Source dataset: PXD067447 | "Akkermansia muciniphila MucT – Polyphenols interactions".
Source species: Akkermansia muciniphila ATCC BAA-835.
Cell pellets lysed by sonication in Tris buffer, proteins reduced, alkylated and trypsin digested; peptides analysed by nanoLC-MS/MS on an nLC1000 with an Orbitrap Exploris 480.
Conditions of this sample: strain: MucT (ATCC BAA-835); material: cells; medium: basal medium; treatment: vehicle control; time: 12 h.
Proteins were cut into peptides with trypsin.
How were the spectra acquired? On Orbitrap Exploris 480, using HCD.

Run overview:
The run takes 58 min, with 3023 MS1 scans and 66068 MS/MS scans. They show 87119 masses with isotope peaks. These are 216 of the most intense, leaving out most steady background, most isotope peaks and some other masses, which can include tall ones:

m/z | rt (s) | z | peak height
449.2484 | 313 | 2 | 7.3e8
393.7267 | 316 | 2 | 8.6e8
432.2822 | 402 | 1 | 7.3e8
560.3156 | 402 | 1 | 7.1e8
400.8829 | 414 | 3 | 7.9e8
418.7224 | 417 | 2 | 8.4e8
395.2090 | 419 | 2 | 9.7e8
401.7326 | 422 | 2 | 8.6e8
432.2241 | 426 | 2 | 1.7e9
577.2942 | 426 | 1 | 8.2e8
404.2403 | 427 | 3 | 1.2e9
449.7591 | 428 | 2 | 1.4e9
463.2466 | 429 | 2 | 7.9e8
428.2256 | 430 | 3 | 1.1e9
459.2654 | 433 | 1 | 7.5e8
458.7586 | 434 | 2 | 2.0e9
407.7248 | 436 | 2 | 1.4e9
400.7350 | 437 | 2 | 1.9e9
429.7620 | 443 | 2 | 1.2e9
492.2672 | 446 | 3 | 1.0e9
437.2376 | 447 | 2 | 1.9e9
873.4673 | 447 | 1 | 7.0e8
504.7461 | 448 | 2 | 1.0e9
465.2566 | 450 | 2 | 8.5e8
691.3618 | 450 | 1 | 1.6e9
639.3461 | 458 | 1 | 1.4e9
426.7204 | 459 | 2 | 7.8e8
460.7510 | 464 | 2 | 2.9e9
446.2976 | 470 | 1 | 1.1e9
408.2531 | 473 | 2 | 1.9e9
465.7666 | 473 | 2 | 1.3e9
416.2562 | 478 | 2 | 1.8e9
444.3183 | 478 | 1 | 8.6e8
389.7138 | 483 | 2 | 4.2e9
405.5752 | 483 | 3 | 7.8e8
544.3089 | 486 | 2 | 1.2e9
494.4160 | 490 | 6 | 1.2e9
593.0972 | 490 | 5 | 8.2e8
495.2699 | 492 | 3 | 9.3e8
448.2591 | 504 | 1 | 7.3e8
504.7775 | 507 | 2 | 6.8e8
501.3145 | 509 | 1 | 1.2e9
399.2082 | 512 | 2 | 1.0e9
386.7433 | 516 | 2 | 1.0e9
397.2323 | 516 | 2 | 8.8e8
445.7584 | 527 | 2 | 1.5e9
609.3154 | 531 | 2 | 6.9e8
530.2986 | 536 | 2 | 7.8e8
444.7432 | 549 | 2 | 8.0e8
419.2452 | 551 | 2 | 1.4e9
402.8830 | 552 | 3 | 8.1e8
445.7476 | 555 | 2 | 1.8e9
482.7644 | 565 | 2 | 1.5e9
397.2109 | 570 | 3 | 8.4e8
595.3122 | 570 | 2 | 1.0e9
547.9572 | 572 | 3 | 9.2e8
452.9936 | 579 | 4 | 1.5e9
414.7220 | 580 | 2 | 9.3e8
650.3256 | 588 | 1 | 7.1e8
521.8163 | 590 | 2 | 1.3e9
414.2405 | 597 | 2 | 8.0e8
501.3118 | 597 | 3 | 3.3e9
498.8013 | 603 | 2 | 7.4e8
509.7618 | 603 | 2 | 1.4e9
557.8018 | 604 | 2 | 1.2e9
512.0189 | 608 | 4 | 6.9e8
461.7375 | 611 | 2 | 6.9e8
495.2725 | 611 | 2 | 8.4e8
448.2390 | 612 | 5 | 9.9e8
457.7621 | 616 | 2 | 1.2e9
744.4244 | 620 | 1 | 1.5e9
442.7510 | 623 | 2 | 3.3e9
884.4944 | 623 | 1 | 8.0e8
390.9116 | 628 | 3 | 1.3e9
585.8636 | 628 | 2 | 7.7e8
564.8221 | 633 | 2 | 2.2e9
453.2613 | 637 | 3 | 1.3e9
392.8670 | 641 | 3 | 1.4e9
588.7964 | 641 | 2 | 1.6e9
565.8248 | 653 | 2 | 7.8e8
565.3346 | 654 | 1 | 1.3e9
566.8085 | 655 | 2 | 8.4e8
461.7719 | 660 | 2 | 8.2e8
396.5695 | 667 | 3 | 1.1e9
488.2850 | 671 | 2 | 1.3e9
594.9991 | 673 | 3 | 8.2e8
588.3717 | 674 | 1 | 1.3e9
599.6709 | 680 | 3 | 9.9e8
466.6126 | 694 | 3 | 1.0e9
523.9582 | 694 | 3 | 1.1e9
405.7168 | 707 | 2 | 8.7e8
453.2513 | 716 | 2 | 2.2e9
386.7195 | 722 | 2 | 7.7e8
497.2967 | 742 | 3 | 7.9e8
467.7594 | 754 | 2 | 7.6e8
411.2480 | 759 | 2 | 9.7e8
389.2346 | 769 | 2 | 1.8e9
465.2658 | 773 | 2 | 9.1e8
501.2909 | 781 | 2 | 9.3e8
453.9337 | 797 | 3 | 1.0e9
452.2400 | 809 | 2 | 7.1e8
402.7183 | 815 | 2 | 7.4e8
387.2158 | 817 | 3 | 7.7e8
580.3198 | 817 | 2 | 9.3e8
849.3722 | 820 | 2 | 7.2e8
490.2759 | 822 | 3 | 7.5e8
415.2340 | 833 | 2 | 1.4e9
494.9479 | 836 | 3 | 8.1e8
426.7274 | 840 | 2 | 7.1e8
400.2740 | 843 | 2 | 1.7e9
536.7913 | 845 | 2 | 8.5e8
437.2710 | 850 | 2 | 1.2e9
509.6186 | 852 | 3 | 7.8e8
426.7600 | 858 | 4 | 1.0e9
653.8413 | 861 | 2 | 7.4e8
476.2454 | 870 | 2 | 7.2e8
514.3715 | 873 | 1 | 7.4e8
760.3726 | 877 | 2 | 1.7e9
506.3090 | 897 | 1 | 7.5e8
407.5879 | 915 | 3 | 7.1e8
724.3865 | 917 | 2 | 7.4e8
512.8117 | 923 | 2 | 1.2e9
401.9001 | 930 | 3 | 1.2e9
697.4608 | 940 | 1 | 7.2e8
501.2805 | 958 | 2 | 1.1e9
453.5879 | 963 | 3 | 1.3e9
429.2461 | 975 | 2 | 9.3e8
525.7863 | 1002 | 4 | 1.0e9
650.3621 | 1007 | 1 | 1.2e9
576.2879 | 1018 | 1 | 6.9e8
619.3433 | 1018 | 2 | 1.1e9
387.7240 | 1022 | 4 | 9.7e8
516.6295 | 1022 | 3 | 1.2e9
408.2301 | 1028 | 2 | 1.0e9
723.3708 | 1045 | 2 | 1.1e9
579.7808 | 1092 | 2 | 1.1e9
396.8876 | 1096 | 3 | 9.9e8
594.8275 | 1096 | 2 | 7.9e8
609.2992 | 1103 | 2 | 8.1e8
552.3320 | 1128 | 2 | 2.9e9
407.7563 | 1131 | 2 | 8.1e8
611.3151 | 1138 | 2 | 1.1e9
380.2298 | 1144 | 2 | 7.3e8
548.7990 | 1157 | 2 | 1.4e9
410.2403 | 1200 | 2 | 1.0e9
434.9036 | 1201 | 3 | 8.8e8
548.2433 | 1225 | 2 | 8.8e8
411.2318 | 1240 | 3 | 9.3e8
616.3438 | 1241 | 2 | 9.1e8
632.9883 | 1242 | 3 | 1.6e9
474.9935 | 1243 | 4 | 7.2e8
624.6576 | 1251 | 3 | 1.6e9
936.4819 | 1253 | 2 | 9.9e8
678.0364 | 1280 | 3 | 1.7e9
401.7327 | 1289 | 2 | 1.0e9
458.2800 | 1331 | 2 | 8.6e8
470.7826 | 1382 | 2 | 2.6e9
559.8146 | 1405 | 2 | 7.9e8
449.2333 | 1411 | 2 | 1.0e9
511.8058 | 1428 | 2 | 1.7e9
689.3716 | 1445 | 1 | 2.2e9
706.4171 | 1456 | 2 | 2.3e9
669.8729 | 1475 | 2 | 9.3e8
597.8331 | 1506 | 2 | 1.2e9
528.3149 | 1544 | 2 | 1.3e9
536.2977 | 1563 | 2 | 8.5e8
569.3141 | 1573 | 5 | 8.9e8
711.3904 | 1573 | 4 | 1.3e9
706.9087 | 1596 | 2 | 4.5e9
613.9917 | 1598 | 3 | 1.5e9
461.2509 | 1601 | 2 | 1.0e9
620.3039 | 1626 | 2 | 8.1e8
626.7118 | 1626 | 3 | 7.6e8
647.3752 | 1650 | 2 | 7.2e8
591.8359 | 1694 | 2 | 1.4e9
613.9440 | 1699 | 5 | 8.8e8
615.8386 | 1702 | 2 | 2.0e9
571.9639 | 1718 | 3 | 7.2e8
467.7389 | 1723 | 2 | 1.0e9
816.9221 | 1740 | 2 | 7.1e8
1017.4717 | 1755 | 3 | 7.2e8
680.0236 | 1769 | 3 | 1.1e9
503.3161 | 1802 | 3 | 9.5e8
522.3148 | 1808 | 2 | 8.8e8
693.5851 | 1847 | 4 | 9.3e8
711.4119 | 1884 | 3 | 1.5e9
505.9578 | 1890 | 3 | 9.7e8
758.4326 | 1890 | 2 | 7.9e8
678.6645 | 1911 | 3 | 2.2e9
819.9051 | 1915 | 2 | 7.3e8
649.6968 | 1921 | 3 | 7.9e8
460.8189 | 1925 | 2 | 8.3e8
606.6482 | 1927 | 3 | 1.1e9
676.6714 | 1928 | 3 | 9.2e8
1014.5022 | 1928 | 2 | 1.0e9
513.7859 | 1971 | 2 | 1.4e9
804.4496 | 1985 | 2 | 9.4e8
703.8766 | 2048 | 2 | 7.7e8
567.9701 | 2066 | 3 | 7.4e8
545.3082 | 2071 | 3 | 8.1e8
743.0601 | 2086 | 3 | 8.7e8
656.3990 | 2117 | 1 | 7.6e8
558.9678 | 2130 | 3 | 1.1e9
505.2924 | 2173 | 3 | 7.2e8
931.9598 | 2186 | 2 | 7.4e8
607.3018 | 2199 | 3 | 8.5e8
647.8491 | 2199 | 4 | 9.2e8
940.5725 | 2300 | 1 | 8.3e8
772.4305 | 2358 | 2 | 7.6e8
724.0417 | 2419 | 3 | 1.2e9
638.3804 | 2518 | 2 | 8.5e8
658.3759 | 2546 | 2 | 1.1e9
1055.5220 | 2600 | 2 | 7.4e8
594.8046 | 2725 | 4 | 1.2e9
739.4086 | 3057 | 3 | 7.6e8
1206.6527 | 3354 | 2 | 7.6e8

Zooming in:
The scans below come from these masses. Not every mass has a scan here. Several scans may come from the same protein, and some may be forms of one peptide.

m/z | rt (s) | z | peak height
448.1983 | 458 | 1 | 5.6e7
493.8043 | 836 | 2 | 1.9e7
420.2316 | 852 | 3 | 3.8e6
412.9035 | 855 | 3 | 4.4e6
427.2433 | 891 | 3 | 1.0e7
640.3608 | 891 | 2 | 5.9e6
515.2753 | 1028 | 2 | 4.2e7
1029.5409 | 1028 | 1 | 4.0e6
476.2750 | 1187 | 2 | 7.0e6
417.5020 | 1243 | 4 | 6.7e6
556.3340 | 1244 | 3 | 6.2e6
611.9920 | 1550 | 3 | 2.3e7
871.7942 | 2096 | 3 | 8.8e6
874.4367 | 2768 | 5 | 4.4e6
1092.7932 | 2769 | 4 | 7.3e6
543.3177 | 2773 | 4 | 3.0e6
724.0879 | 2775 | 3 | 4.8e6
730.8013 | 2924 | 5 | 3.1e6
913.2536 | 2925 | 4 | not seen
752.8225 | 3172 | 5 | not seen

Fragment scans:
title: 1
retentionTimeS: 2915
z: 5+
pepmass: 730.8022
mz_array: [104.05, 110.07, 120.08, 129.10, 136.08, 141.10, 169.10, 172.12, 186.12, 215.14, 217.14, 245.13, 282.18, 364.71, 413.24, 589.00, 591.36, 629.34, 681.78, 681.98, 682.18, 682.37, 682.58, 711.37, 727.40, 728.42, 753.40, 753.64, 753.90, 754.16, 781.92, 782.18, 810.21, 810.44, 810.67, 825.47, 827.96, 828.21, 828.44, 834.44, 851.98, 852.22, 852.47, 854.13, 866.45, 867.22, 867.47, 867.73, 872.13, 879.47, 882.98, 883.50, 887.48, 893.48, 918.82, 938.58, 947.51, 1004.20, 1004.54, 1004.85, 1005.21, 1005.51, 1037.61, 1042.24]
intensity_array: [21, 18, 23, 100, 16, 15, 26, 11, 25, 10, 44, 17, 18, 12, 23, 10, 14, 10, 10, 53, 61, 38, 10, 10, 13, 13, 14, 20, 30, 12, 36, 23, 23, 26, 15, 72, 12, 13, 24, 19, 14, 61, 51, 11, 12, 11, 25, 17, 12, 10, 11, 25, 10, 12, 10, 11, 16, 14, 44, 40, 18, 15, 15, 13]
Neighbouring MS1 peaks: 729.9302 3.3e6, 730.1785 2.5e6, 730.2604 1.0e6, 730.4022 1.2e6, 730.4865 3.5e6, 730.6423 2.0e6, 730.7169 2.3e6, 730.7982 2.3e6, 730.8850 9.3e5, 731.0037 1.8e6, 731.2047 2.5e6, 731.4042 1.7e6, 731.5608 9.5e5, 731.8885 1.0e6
Proposed peptide: GKADYAFLLHDLYHLKPDGIMTIVLPHGVLFR [0.60]; else other [0.40]
Annotated peaks:
ion	m/z
imm M	104.05
imm H	110.07
b3-H2O++	120.08
imm Y	136.08
b2-NH3	169.10
b2	186.12
y6++	364.71
y7++	413.24
y16+++	589.00
y5	591.36
b16+++	629.34
prec-NH3^5	727.40
y6	728.42
y7	825.47
b8	866.45

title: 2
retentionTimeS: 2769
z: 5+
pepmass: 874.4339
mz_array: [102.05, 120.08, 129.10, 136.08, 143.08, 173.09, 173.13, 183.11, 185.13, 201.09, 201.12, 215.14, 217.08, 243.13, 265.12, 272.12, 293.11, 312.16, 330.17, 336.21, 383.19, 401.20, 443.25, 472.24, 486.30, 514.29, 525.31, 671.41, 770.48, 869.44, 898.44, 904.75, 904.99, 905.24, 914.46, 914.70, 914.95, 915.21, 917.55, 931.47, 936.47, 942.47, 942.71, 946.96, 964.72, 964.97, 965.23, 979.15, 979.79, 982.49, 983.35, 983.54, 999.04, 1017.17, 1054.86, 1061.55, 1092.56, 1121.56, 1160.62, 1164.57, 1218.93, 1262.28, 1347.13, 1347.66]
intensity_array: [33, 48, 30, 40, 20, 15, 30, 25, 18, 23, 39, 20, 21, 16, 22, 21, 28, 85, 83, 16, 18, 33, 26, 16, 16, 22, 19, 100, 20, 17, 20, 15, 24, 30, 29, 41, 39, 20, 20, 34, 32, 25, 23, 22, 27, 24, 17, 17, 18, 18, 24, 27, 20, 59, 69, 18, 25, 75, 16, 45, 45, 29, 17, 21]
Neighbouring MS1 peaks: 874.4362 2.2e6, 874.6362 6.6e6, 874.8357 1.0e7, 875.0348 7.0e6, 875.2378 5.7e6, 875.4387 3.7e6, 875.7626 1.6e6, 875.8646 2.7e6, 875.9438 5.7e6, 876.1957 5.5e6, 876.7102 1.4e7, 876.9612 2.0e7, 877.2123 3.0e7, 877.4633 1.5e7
Proposed peptide: LSELAAEYESLLNELSEEDKDKPFVNDEGDAFVPKEVAK [0.90]
Annotated peaks:
ion	m/z
imm E	102.05
imm F	120.08
y1-H2O	129.10
imm Y	136.08
AA internal	143.08
AE-CO internal	173.09
a2	173.13
b2-H2O	183.11
LA internal	185.13
AE internal	201.09
b2	201.12
EL-CO internal	215.14
SE internal	217.08
EL internal	243.13
EY-CO internal	265.12
AAE internal	272.12
EY internal	293.11
b3-H2O	312.16
b3	330.17
y6++	336.21
SELA internal	401.20
b4	443.25
a5	486.30
b5	514.29
PKEVA internal	525.31
y6	671.41
y7	770.48
y23+++	869.44
y24+++	898.44
y8	917.55
y17++	931.47
y26+++	979.15
y27+++	1017.17
y28+++	1054.86
y29+++	1092.56
y30+++	1121.56
y11	1160.62
y31+++	1164.57
y32+++	1218.93

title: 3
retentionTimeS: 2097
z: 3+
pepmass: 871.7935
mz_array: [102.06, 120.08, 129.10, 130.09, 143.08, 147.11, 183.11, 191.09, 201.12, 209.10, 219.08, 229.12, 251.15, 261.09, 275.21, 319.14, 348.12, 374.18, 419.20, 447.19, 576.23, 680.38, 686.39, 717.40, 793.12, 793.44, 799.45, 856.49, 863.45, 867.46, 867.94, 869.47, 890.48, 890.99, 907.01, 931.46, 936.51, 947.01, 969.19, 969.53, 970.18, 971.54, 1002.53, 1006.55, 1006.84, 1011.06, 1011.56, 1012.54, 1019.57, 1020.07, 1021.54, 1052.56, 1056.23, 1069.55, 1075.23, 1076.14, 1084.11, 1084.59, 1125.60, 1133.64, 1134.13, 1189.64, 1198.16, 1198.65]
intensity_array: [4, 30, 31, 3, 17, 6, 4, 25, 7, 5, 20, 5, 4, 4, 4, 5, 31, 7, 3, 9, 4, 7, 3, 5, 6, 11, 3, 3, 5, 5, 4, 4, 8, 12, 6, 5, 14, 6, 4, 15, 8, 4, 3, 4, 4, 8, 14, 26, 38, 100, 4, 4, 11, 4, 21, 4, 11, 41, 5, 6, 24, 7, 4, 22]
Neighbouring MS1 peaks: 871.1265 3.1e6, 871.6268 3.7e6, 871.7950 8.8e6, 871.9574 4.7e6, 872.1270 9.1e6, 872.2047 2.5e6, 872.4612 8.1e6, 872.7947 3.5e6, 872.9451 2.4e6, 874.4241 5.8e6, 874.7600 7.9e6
Proposed peptide: SMEVEPETLAVLRKVNALNNEEK [0.90]
Annotated peaks:
ion	m/z
imm E	102.06
y1-H2O	129.10
y1-NH3	130.09
y1	147.11
a2	191.09
b2	219.08
b3	348.12
a4	419.20
b4	447.19
b5	576.23
y14++	799.45
b16-NH3++	890.48
b16-NH3++ M+1	890.99
y8	931.46
y18-NH3++	1011.06
y18-NH3++ M+1	1011.56
y18++	1019.57
y20++	1133.64
y21-NH3++	1189.64
y21++	1198.16

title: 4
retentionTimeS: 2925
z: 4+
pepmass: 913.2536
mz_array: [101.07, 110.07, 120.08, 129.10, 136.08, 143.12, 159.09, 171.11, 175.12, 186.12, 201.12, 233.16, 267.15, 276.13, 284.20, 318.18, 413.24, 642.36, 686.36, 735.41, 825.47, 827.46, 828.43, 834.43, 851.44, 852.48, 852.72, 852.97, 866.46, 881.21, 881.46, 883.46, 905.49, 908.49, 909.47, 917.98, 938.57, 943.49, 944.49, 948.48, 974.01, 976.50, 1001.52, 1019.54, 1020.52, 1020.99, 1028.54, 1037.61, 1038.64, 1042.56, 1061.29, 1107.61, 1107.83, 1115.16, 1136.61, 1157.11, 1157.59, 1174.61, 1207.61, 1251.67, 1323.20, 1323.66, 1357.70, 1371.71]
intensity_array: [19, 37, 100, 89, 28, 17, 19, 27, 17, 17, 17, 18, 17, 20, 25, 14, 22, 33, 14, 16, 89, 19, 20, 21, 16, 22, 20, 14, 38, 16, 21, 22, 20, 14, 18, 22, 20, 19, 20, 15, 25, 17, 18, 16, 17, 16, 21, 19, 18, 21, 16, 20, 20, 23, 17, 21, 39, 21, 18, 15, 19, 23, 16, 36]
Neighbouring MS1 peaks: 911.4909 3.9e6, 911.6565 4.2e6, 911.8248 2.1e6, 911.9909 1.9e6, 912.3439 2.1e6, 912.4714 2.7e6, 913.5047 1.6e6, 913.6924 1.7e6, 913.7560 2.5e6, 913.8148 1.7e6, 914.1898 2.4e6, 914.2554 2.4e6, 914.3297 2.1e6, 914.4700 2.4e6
Proposed peptide: GKADYAFLLHDLYHLKPDGIMTIVLPHGVLFR [0.60]; else other [0.40]
Annotated peaks:
ion	m/z
imm H	110.07
b3-H2O++	120.08
imm Y	136.08
y1	175.12
b2	186.12
y7++	413.24
y7	825.47
y8	938.57
b16++	943.49
y9	1037.61

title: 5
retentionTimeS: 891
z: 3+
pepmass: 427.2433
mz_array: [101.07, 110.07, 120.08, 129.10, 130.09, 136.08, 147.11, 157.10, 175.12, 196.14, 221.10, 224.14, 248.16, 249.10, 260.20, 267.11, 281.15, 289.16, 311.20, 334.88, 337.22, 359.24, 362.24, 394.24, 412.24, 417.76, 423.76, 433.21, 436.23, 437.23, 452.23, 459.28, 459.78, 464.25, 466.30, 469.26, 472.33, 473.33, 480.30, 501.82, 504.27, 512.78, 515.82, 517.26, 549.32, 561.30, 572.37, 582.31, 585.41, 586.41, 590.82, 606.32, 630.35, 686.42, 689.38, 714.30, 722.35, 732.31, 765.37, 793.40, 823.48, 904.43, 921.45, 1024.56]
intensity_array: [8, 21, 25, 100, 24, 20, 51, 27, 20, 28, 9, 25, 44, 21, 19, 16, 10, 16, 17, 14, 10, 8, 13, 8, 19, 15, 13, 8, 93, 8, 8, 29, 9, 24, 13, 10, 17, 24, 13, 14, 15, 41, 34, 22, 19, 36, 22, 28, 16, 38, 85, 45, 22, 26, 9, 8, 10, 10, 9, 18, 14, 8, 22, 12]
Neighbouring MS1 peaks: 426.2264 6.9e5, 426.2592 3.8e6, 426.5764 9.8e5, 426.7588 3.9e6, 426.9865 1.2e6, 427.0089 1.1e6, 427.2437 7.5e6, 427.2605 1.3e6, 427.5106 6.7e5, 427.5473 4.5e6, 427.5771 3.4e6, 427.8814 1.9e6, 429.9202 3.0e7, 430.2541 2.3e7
Proposed peptide: VGVSNHNLAQIK [0.99]
Annotated peaks:
ion	m/z
imm Q	101.07
imm H	110.07
a2	129.10
y1-NH3	130.09
y1	147.11
b2	157.10
y2	260.20
y7++	412.24
HNLA internal	436.23
y8++	469.26
y9-NH3++	504.27
y9++	512.78
y11-NH3++	582.31
y11++	590.82
y6	686.42
y7	823.48
y9	1024.56

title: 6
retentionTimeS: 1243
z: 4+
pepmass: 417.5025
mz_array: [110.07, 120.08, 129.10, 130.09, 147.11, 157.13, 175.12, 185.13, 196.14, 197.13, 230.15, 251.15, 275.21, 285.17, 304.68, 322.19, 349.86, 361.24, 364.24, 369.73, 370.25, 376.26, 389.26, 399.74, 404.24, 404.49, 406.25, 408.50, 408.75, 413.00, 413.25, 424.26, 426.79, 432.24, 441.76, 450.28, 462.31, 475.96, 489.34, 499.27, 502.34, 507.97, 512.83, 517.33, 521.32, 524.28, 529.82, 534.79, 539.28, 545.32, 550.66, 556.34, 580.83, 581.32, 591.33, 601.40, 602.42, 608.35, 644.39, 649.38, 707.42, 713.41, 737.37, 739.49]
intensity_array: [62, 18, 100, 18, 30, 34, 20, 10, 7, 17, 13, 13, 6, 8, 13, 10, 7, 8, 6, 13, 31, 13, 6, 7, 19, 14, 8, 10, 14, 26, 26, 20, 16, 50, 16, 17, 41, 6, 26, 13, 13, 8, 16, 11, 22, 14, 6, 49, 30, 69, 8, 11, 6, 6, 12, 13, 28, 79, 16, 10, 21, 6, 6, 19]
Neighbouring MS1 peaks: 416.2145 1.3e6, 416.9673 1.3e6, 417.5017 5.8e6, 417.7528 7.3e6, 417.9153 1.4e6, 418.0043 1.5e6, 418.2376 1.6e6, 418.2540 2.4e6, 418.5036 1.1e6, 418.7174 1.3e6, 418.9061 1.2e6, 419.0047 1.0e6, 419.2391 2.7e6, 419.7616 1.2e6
Proposed peptide: QIKADSTALHLLTKK [0.99]
Annotated peaks:
ion	m/z
imm H	110.07
y1-H2O	129.10
y1-NH3	130.09
y1	147.11
y2	275.21
ALH internal	322.19
y6-H2O++	361.24
LHL internal	364.24
b3	370.25
y3	376.26
prec-H2O++++	413.00
prec-NH3++++	413.25
b4-NH3	424.26
y7++	426.79
y8++	462.31
y13+++	475.96
y4	489.34
y9++	512.83
b10-H2O++	524.28
b5-NH3	539.28
y10++	556.34
b11-H2O++	580.83
b11-NH3++	581.32
y5	602.42
y12++	649.38
y13++	713.41
y6	739.49
Probably co-isolated: RQFLVSAFKR [z=3] - y1 175.12, b2 285.17, b3 432.24, y3 450.28, y4 521.32, b4 545.32, y5 608.35, b5 644.39, y6 707.42

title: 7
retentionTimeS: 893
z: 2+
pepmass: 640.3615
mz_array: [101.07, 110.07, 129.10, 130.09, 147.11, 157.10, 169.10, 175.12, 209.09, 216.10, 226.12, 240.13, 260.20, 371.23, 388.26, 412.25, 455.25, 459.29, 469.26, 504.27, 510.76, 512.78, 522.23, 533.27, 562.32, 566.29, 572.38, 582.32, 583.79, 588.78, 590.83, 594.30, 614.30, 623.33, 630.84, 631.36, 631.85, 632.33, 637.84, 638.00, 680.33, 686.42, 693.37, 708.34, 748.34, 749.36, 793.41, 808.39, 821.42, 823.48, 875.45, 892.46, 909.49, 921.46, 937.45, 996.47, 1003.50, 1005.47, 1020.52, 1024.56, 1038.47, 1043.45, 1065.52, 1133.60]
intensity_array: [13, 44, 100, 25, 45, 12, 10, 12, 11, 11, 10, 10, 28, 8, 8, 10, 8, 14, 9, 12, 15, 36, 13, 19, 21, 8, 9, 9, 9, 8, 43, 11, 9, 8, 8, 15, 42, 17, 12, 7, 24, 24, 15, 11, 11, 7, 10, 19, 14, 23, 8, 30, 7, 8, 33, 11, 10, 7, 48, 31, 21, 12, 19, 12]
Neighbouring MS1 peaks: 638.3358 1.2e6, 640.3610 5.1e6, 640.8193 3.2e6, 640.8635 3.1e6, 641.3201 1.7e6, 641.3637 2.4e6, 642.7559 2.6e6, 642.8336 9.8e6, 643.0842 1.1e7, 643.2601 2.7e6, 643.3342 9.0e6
The same neutral mass as scan 5, in a different charge state and at about the same time. Recurring here: that scan's y2, y6, y7, y7++, y8++, y9, y9++ and y11++.
Proposed peptide: VGVSNHNLAQIK [0.99]
Annotated peaks:
ion	m/z
imm Q	101.07
imm H	110.07
a2	129.10
y1-NH3	130.09
y1	147.11
b2	157.10
y2	260.20
y3-NH3	371.23
y3	388.26
y7++	412.25
y4	459.29
y8++	469.26
y9-NH3++	504.27
b10++	510.76
y9++	512.78
y10++	562.32
y5	572.38
y11-NH3++	582.32
y11++	590.83
b6	594.30
prec-H2O++	631.36
prec-NH3++	631.85
y6	686.42
b7	708.34
b8	821.42
y7	823.48
b9-NH3	875.45
b9	892.46
b10-NH3	1003.50
b10	1020.52
y9	1024.56
b11	1133.60

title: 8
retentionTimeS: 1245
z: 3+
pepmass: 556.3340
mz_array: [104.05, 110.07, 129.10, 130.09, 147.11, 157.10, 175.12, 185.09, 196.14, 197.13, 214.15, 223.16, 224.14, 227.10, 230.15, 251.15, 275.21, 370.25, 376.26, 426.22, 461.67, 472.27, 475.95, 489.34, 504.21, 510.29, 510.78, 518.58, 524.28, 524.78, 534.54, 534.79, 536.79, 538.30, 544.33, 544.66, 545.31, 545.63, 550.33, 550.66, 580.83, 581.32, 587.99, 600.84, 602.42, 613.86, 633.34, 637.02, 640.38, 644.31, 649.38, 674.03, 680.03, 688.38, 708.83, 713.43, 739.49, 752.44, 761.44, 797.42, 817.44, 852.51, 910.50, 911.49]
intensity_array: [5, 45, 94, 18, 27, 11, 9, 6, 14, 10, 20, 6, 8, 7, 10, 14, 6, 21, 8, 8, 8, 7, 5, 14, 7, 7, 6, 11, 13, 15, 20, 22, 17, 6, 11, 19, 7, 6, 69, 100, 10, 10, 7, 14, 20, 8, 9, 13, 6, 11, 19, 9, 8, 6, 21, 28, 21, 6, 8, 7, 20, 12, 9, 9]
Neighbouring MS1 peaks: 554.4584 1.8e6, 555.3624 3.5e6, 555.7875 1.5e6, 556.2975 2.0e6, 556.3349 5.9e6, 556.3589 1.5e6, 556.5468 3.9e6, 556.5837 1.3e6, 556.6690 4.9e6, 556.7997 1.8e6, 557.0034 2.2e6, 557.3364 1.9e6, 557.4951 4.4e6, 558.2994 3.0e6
The same neutral mass as scan 6, in a different charge state and at about the same time. Shared peaks include scan 6's y2, y3, y4, y5, y6, y12++, y13++ and y13+++.
Proposed peptide: QIKADSTALHLLTKK [0.99]
Annotated peaks:
ion	m/z
imm H	110.07
y1-H2O	129.10
y1-NH3	130.09
y1	147.11
a2	214.15
LH-CO internal	223.16
b2-H2O	224.14
TK internal	230.15
LH internal	251.15
y2	275.21
b3	370.25
y3	376.26
y13+++	475.95
y4	489.34
b10-H2O++	524.28
b10-NH3++	524.78
b5-H2O	538.30
prec-H2O+++	550.33
prec-NH3+++	550.66
b11-H2O++	580.83
b11-NH3++	581.32
y5	602.42
y11++	613.86
y12-H2O++	640.38
y12++	649.38
b13-NH3++	688.38
y13++	713.43
y6	739.49
b14-NH3++	752.44
b8-H2O	797.42
b9-H2O	910.50
b9-NH3	911.49

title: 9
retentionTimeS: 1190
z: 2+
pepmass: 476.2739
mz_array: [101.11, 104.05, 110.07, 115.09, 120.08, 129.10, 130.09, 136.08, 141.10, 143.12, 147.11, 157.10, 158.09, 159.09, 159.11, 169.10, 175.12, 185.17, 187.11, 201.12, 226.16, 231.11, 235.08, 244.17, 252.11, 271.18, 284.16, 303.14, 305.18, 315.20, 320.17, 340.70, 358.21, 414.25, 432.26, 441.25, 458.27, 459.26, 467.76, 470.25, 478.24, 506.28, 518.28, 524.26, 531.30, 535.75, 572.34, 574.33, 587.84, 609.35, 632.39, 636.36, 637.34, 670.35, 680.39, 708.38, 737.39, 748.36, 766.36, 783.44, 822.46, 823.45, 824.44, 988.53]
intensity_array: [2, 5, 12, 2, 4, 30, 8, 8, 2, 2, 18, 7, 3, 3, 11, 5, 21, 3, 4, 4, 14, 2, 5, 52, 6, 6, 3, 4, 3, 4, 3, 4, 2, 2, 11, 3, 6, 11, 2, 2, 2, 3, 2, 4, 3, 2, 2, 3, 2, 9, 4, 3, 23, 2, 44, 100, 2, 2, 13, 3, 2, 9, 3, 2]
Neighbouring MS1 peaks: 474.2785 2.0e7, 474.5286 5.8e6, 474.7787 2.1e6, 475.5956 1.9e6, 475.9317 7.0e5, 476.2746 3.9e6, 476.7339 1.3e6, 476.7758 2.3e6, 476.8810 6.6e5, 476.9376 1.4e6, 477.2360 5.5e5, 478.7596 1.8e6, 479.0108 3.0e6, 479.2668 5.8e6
Proposed peptide: YRFGLAPK [0.99]
Annotated peaks:
ion	m/z
imm K	101.11
imm F	120.08
y1-H2O	129.10
y1-NH3	130.09
imm Y	136.08
AP-CO internal	141.10
y1	147.11
AP internal	169.10
y2-H2O	226.16
y2	244.17
b2-NH3	303.14
y3	315.20
b2	320.17
prec-NH3++	467.76
b4	524.26
a5	609.35
b5	637.34
a6	680.39
b6	708.38

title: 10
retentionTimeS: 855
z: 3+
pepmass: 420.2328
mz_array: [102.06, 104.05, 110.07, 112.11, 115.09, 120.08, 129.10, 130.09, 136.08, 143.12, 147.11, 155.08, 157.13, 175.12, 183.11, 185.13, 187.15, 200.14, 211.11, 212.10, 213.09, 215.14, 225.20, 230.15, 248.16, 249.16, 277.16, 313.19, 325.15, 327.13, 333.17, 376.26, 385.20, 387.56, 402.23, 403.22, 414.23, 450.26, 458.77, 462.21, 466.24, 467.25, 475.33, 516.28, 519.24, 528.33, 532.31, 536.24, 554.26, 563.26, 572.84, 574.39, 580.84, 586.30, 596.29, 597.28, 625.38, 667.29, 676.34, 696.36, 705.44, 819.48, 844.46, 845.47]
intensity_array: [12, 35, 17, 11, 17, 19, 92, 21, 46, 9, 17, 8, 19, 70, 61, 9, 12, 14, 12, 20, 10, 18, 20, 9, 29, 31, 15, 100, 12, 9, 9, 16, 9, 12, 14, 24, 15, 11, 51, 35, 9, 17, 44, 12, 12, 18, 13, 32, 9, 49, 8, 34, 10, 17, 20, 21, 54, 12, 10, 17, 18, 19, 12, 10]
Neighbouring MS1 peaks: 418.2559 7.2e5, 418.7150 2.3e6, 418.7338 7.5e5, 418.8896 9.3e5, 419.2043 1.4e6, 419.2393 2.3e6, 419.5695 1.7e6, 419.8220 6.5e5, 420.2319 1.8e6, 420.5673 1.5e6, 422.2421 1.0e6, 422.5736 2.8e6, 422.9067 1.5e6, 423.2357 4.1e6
Proposed peptide: QVDPNMVVKTK [0.99]
Annotated peaks:
ion	m/z
imm M	104.05
y1-H2O	129.10
y1-NH3	130.09
y1	147.11
a2	200.14
b2-NH3	211.11
y2-H2O	230.15
y2	248.16
b3-H2O	325.15
DPN internal	327.13
y3	376.26
prec-H2O+++	414.23
y8-NH3++	450.26
y8++	458.77
y4	475.33
y9++	516.28
b5-H2O	536.24
b5	554.26
y5	574.39
b6-H2O	667.29
y6	705.44
y7	819.48

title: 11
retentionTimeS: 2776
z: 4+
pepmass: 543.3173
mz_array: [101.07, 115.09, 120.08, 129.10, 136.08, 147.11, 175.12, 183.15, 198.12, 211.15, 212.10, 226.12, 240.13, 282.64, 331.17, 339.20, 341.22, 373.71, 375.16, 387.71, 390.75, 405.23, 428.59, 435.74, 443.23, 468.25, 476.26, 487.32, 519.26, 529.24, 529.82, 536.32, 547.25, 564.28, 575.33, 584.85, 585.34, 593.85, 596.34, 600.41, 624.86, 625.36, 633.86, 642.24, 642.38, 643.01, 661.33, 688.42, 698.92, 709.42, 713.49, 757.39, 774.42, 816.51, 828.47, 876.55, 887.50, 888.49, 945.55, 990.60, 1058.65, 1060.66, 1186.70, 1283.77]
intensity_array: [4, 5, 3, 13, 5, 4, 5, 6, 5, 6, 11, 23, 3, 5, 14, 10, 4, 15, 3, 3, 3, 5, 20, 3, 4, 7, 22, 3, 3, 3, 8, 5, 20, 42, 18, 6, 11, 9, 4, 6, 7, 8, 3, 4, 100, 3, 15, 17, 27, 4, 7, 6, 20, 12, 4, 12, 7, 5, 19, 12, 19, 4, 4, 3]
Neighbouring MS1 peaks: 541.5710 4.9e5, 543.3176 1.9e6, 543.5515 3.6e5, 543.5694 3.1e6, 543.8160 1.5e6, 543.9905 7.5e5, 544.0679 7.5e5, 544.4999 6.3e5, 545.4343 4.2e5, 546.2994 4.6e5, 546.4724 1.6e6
Proposed peptide: GKTYNPLLPQIEKLVAVMR [0.98]
Annotated peaks:
ion	m/z
imm Q	101.07
imm Y	136.08
y1	175.12
PL-CO internal	183.15
PQ-CO internal	198.12
PL internal	211.15
NP internal	212.10
PQ internal	226.12
b5++	282.64
b6++	331.17
LPQ internal	339.20
YNP internal	375.16
b7++	387.71
y3	405.23
y11+++	428.59
b8-NH3++	435.74
PQIE internal	468.25
y4	476.26
y9++	529.82
y14+++	536.32
b5-NH3	547.25
b5	564.28
y5	575.33
y10-H2O++	584.85
y10-NH3++	585.34
y10++	593.85
PQIEK internal	596.34
y11-NH3++	633.86
y11++	642.38
b6	661.33
y6	688.42
y12++	698.92
PQIEKL internal	709.42
b7-NH3	757.39
b7	774.42
y7	816.51
b8	887.50
y8	945.55
y9	1058.65
y10	1186.70

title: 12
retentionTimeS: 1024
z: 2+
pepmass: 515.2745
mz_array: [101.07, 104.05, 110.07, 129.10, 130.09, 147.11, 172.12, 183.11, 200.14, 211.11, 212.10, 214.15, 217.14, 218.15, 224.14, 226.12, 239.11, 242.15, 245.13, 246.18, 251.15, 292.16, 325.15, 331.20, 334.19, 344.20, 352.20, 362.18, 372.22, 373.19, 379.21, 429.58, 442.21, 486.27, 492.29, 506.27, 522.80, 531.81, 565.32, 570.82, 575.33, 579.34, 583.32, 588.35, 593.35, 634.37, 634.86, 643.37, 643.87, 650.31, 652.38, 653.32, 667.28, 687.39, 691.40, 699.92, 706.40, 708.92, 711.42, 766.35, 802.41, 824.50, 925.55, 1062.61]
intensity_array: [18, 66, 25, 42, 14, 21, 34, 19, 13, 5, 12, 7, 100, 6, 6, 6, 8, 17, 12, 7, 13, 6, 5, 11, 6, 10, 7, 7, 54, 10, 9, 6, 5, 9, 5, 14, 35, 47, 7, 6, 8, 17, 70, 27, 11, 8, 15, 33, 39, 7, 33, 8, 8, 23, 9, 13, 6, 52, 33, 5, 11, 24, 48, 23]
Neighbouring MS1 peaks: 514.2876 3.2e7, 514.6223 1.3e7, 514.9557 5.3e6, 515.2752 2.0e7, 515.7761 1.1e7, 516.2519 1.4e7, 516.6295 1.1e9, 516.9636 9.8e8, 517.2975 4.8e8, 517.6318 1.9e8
Compared with scan 10, the neutral mass is about 229.14 Da lighter. The peaks in common include that scan's y1. Moved by the same mass, divided by the ion's charge: that scan's y4 to 246.18 (y2 here), y8++ to 344.20 (y6++ here).
Proposed peptide: QVDPNMVVK [0.99]
Annotated peaks:
ion	m/z
a1	101.07
imm M	104.05
y1-H2O	129.10
y1-NH3	130.09
y1	147.11
a2	200.14
b2-NH3	211.11
y2	246.18
b3-H2O	325.15
y6++	344.20
prec-H2O++	506.27
b6-H2O	667.28
y6	687.39
b7-H2O	766.35
y7	802.41

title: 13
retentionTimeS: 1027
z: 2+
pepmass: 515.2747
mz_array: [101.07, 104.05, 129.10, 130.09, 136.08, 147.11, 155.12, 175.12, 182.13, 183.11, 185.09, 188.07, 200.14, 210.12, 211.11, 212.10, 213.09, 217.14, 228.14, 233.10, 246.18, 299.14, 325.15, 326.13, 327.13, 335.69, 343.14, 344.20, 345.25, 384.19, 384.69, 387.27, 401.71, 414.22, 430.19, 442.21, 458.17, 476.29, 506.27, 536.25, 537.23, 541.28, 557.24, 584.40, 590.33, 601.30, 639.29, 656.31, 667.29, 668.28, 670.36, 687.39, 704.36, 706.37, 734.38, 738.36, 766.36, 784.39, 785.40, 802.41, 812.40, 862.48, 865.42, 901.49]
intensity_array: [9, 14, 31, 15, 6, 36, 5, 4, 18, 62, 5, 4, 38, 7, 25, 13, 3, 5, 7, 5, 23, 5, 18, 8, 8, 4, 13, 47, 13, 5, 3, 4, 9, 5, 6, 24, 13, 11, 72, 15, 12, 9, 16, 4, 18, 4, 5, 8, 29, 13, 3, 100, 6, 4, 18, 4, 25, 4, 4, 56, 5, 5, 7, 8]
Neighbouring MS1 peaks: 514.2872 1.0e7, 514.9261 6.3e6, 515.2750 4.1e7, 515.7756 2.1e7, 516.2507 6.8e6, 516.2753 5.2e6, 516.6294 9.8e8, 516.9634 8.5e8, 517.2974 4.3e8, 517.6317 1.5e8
Same precursor as scan 12 and at about the same time. Shared peaks include that scan's y1, y2, y6, y6++ and y7.
Proposed peptide: QVDPNMVVK [0.99]
Annotated peaks:
ion	m/z
a1	101.07
imm M	104.05
y1-H2O	129.10
y1-NH3	130.09
y1	147.11
DP-CO internal	185.09
a2	200.14
b2-H2O	210.12
b2-NH3	211.11
PN internal	212.10
DP internal	213.09
b2	228.14
y2	246.18
b3-H2O	325.15
b3-NH3	326.13
DPN internal	327.13
y6-NH3++	335.69
PNM internal	343.14
y6++	344.20
y3	345.25
y7++	401.71
PNMV internal	442.21
DPNM internal	458.17
y4	476.29
prec-H2O++	506.27
b5-H2O	536.25
b5-NH3	537.23
PNMVV internal	541.28
y5	590.33
b6-H2O	667.29
y6-NH3	670.36
y6	687.39
b7-H2O	766.36
y7	802.41
b8-H2O	865.42
y8	901.49

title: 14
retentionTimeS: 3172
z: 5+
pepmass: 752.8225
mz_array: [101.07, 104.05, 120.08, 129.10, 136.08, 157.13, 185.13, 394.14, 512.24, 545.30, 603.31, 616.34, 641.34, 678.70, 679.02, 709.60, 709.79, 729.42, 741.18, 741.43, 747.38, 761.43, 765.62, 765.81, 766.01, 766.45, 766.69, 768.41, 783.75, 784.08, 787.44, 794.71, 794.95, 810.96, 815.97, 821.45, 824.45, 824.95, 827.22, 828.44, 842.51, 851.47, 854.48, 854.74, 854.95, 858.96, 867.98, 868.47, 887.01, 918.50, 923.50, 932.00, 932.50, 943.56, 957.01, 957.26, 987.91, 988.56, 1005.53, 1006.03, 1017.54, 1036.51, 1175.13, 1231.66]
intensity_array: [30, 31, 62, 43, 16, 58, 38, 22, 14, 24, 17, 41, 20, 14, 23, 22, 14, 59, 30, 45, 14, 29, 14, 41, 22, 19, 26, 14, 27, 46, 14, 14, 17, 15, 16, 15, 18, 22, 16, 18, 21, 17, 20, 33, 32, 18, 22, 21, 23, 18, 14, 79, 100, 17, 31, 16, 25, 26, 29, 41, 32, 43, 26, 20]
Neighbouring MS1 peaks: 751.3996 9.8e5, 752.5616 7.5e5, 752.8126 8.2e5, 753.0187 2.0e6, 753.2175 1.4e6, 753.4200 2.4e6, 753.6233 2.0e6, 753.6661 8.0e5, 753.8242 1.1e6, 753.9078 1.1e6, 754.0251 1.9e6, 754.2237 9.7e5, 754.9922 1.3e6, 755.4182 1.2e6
Proposed peptide: TKDGKKQEVQDGWIGHIIPFALVQQTLLAADLAR [0.90]
Annotated peaks:
ion	m/z
imm Q	101.07
imm F	120.08
y5	545.30
b16+++	603.31
y6	616.34
b18+++	678.70
y7	729.42
b21+++	783.75
b21+++ M+1	784.08
b22+++	821.45
y8	842.51
b23+++	854.48
y9	943.56
b18++	1017.54
b21++	1175.13
b22++	1231.66

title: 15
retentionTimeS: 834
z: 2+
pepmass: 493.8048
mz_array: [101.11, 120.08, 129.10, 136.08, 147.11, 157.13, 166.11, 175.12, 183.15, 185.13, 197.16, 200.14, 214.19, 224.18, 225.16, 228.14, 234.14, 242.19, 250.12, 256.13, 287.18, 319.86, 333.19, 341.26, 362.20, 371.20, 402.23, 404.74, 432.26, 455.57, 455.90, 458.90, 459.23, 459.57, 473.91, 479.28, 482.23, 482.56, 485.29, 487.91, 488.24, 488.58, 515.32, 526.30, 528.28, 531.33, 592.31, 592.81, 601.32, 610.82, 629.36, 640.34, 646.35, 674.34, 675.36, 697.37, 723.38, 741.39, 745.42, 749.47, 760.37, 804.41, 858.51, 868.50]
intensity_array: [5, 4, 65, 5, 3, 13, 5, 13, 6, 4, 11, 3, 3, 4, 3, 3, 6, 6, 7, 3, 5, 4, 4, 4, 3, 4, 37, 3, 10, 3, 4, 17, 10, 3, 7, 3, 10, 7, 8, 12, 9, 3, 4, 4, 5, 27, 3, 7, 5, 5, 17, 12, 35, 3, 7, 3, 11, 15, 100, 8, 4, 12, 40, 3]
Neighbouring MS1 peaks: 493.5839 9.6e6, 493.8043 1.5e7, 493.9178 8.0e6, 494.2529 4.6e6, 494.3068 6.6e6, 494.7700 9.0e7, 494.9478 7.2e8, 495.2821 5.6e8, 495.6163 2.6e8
Proposed peptide: KIVDVVSAR [0.99]
Annotated peaks:
ion	m/z
a1	101.11
y1	175.12
a2	214.19
b2-H2O	224.18
b2-NH3	225.16
b2	242.19
y3	333.19
b3	341.26
y4	432.26
prec-NH3++	485.29
y5	531.33
y6	646.35
y7	745.42
y8	858.51

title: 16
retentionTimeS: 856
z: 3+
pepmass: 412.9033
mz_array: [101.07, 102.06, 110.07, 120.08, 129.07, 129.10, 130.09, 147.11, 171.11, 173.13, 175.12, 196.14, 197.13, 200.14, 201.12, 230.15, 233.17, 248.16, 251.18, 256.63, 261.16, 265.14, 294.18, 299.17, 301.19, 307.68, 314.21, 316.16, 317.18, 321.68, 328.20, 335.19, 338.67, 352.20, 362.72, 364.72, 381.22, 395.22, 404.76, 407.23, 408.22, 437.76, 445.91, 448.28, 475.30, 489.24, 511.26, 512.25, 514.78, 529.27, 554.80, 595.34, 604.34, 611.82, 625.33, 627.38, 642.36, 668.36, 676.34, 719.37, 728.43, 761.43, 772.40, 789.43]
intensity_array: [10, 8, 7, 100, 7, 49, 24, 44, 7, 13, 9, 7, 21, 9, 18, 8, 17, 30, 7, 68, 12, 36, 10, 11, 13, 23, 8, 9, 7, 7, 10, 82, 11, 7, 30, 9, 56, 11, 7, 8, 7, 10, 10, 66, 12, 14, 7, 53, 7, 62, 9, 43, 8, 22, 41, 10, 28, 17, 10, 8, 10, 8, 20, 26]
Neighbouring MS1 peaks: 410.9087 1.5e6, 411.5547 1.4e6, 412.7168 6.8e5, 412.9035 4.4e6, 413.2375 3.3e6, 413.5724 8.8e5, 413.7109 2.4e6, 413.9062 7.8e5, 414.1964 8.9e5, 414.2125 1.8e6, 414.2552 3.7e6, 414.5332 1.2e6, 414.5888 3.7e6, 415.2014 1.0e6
Proposed peptide: KREDIFISTK [0.99]
Annotated peaks:
ion	m/z
imm E	102.06
imm F	120.08
y1-H2O	129.10
y1-NH3	130.09
y1	147.11
IS-CO internal	173.13
IS internal	201.12
y2-H2O	230.15
IF-CO internal	233.17
y2	248.16
b4-NH3++	256.63
IF internal	261.16
b4++	265.14
y3-H2O	317.18
b5++	321.68
y3	335.19
b6++	395.22
prec-NH3+++	407.23
y4	448.28
b4-H2O	511.26
b4-NH3	512.25
b4	529.27
y9++	554.80
y5	595.34
b5-NH3	625.33
b5	642.36
a6	761.43
b6-NH3	772.40
b6	789.43

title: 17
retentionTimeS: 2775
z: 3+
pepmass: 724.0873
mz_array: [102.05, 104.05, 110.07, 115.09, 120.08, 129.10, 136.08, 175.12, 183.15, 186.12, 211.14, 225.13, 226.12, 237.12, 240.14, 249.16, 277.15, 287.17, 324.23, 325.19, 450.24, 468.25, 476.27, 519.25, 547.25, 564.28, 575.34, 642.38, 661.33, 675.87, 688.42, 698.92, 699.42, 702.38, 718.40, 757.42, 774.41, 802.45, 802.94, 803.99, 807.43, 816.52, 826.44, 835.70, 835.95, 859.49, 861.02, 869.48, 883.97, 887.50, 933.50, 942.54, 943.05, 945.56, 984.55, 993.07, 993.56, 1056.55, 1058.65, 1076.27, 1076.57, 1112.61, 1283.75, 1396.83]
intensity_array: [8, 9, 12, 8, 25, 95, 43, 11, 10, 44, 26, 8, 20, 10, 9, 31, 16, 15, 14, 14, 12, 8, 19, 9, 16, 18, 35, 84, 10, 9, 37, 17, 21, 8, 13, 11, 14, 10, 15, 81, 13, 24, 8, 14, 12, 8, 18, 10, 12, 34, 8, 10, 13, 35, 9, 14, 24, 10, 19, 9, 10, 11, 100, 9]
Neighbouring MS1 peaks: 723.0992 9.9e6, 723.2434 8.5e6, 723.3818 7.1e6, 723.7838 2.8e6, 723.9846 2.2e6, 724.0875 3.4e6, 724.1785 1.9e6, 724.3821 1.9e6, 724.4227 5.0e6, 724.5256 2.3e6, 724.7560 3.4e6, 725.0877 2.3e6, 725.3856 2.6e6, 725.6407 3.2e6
The same neutral mass as scan 11, at another charge and at about the same time. The peaks in common include that scan's y4, y5, y6, y7, y8, y9, y11++ and y12++.
Proposed peptide: GKTYNPLLPQIEKLVAVMR [0.99]
Annotated peaks:
ion	m/z
imm E	102.05
imm M	104.05
imm Y	136.08
y1	175.12
PL-CO internal	183.15
b2	186.12
PL internal	211.14
PQ internal	226.12
b3	287.17
PLL internal	324.23
NPL internal	325.19
b4	450.24
PQIE internal	468.25
y4	476.27
b5-NH3	547.25
b5	564.28
y5	575.34
y11++	642.38
b6	661.33
y6	688.42
y12++	698.92
y12++ M+1	699.42
prec-NH3+++	718.40
b7	774.41
y14++	803.99
y7	816.52
y15++	861.02
b8-H2O	869.48
b8	887.50
y16++	942.54
y16++ M+1	943.05
y8	945.56
b9	984.55
y17++	993.07
y17++ M+1	993.56
y9	1058.65
b10	1112.61
y11	1283.75
y12	1396.83

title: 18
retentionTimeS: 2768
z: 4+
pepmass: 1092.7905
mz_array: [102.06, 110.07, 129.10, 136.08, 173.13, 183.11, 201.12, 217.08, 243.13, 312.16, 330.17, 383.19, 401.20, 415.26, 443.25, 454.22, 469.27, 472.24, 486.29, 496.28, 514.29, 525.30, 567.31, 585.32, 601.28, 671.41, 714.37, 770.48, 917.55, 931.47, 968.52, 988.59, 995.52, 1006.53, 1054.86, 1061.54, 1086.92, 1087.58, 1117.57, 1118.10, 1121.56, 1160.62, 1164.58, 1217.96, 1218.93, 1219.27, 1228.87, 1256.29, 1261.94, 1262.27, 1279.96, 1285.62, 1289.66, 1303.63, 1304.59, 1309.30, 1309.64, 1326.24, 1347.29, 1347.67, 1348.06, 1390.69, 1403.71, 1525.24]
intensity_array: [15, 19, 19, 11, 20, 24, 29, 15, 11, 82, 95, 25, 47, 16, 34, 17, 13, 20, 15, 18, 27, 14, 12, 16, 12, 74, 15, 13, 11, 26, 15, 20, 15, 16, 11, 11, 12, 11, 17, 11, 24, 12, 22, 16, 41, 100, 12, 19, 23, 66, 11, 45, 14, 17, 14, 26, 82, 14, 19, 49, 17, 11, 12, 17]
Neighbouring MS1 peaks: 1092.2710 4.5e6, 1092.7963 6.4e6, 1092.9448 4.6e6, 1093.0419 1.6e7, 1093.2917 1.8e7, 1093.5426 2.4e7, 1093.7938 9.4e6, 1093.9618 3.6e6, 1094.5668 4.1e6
Same neutral mass as scan 2, in a different charge state and at about the same time. Recurring here: scan 2's y7, y8, y11, y17++, y28+++, y30+++, y31+++ and y32+++.
Proposed peptide: LSELAAEYESLLNELSEEDKDKPFVNDEGDAFVPKEVAK [0.99]
Annotated peaks:
ion	m/z
imm E	102.06
y1-H2O	129.10
imm Y	136.08
a2	173.13
b2-H2O	183.11
b2	201.12
SE internal	217.08
EL internal	243.13
b3-H2O	312.16
b3	330.17
SELA internal	401.20
a4	415.26
b4	443.25
a5	486.29
b5-H2O	496.28
b5	514.29
PKEVA internal	525.30
b6-H2O	567.31
b6	585.32
y6	671.41
b7	714.37
y7	770.48
y8	917.55
y17++	931.47
y9	988.59
y18++	995.52
y28+++	1054.86
y30+++	1121.56
y11	1160.62
y31+++	1164.58
y32+++	1218.93
y32+++ M+1	1219.27
y33+++	1261.94
y33+++ M+1	1262.27
y34+++	1285.62
y23++	1303.63
y35+++	1309.30
y35+++ M+1	1309.64
y25++	1403.71
y27++	1525.24

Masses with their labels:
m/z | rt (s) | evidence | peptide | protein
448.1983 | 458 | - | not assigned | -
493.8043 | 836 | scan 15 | KIVDVVSAR | site-specific DNA-methyltransferase (adenine-specific) (B2UNL2)
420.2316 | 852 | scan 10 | QVDPNMVVKTK | site-specific DNA-methyltransferase (adenine-specific) (B2UNL2)
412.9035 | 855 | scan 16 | KREDIFISTK | Aldo/keto reductase (B2UN14)
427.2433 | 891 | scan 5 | VGVSNHNLAQIK | Aldo/keto reductase (B2UN14)
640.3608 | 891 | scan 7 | VGVSNHNLAQIK | Aldo/keto reductase (B2UN14)
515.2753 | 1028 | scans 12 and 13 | QVDPNMVVK | site-specific DNA-methyltransferase (adenine-specific) (B2UNL2)
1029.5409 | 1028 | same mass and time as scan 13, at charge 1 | QVDPNMVVK | site-specific DNA-methyltransferase (adenine-specific) (B2UNL2)
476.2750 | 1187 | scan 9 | YRFGLAPK | site-specific DNA-methyltransferase (adenine-specific) (B2UNL2)
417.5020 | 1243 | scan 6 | QIKADSTALHLLTKK | site-specific DNA-methyltransferase (adenine-specific) (B2UNL2)
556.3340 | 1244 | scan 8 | QIKADSTALHLLTKK | site-specific DNA-methyltransferase (adenine-specific) (B2UNL2)
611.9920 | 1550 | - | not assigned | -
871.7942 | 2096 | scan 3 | SMEVEPETLAVLRKVNALNNEEK | site-specific DNA-methyltransferase (adenine-specific) (B2UNL2)
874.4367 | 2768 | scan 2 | LSELAAEYESLLNELSEEDKDKPFVNDEGDAFVPKEVAK | site-specific DNA-methyltransferase (adenine-specific) (B2UNL2)
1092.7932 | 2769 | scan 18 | LSELAAEYESLLNELSEEDKDKPFVNDEGDAFVPKEVAK | site-specific DNA-methyltransferase (adenine-specific) (B2UNL2)
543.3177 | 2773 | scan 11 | GKTYNPLLPQIEKLVAVMR | Aldo/keto reductase (B2UN14)
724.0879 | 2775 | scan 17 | GKTYNPLLPQIEKLVAVMR | Aldo/keto reductase (B2UN14)
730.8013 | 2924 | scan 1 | GKADYAFLLHDLYHLKPDGIMTIVLPHGVLFR (uncertain) | site-specific DNA-methyltransferase (adenine-specific) (B2UNL2), if the peptide is right
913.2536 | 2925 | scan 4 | GKADYAFLLHDLYHLKPDGIMTIVLPHGVLFR (uncertain) | site-specific DNA-methyltransferase (adenine-specific) (B2UNL2), if the peptide is right
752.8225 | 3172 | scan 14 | TKDGKKQEVQDGWIGHIIPFALVQQTLLAADLAR | site-specific DNA-methyltransferase (adenine-specific) (B2UNL2)

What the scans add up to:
- Scans 2, 3, 6, 8, 9, 10, 12, 13, 14, 15 and 18: 8 peptides of site-specific DNA-methyltransferase (adenine-specific) (Amuc_1915, B2UNL2). These scans cover residues 323-330, 436-444, 624-666, 674-712, 716-738 and 743-757 of its 853 residues. Scans 1 and 4 may belong here too.
- Scans 5, 7, 11, 16 and 17: 3 peptides of Aldo/keto reductase (Amuc_1807, B2UN14). These scans cover residues 72-81, 140-151 and 222-240 of its 314 residues.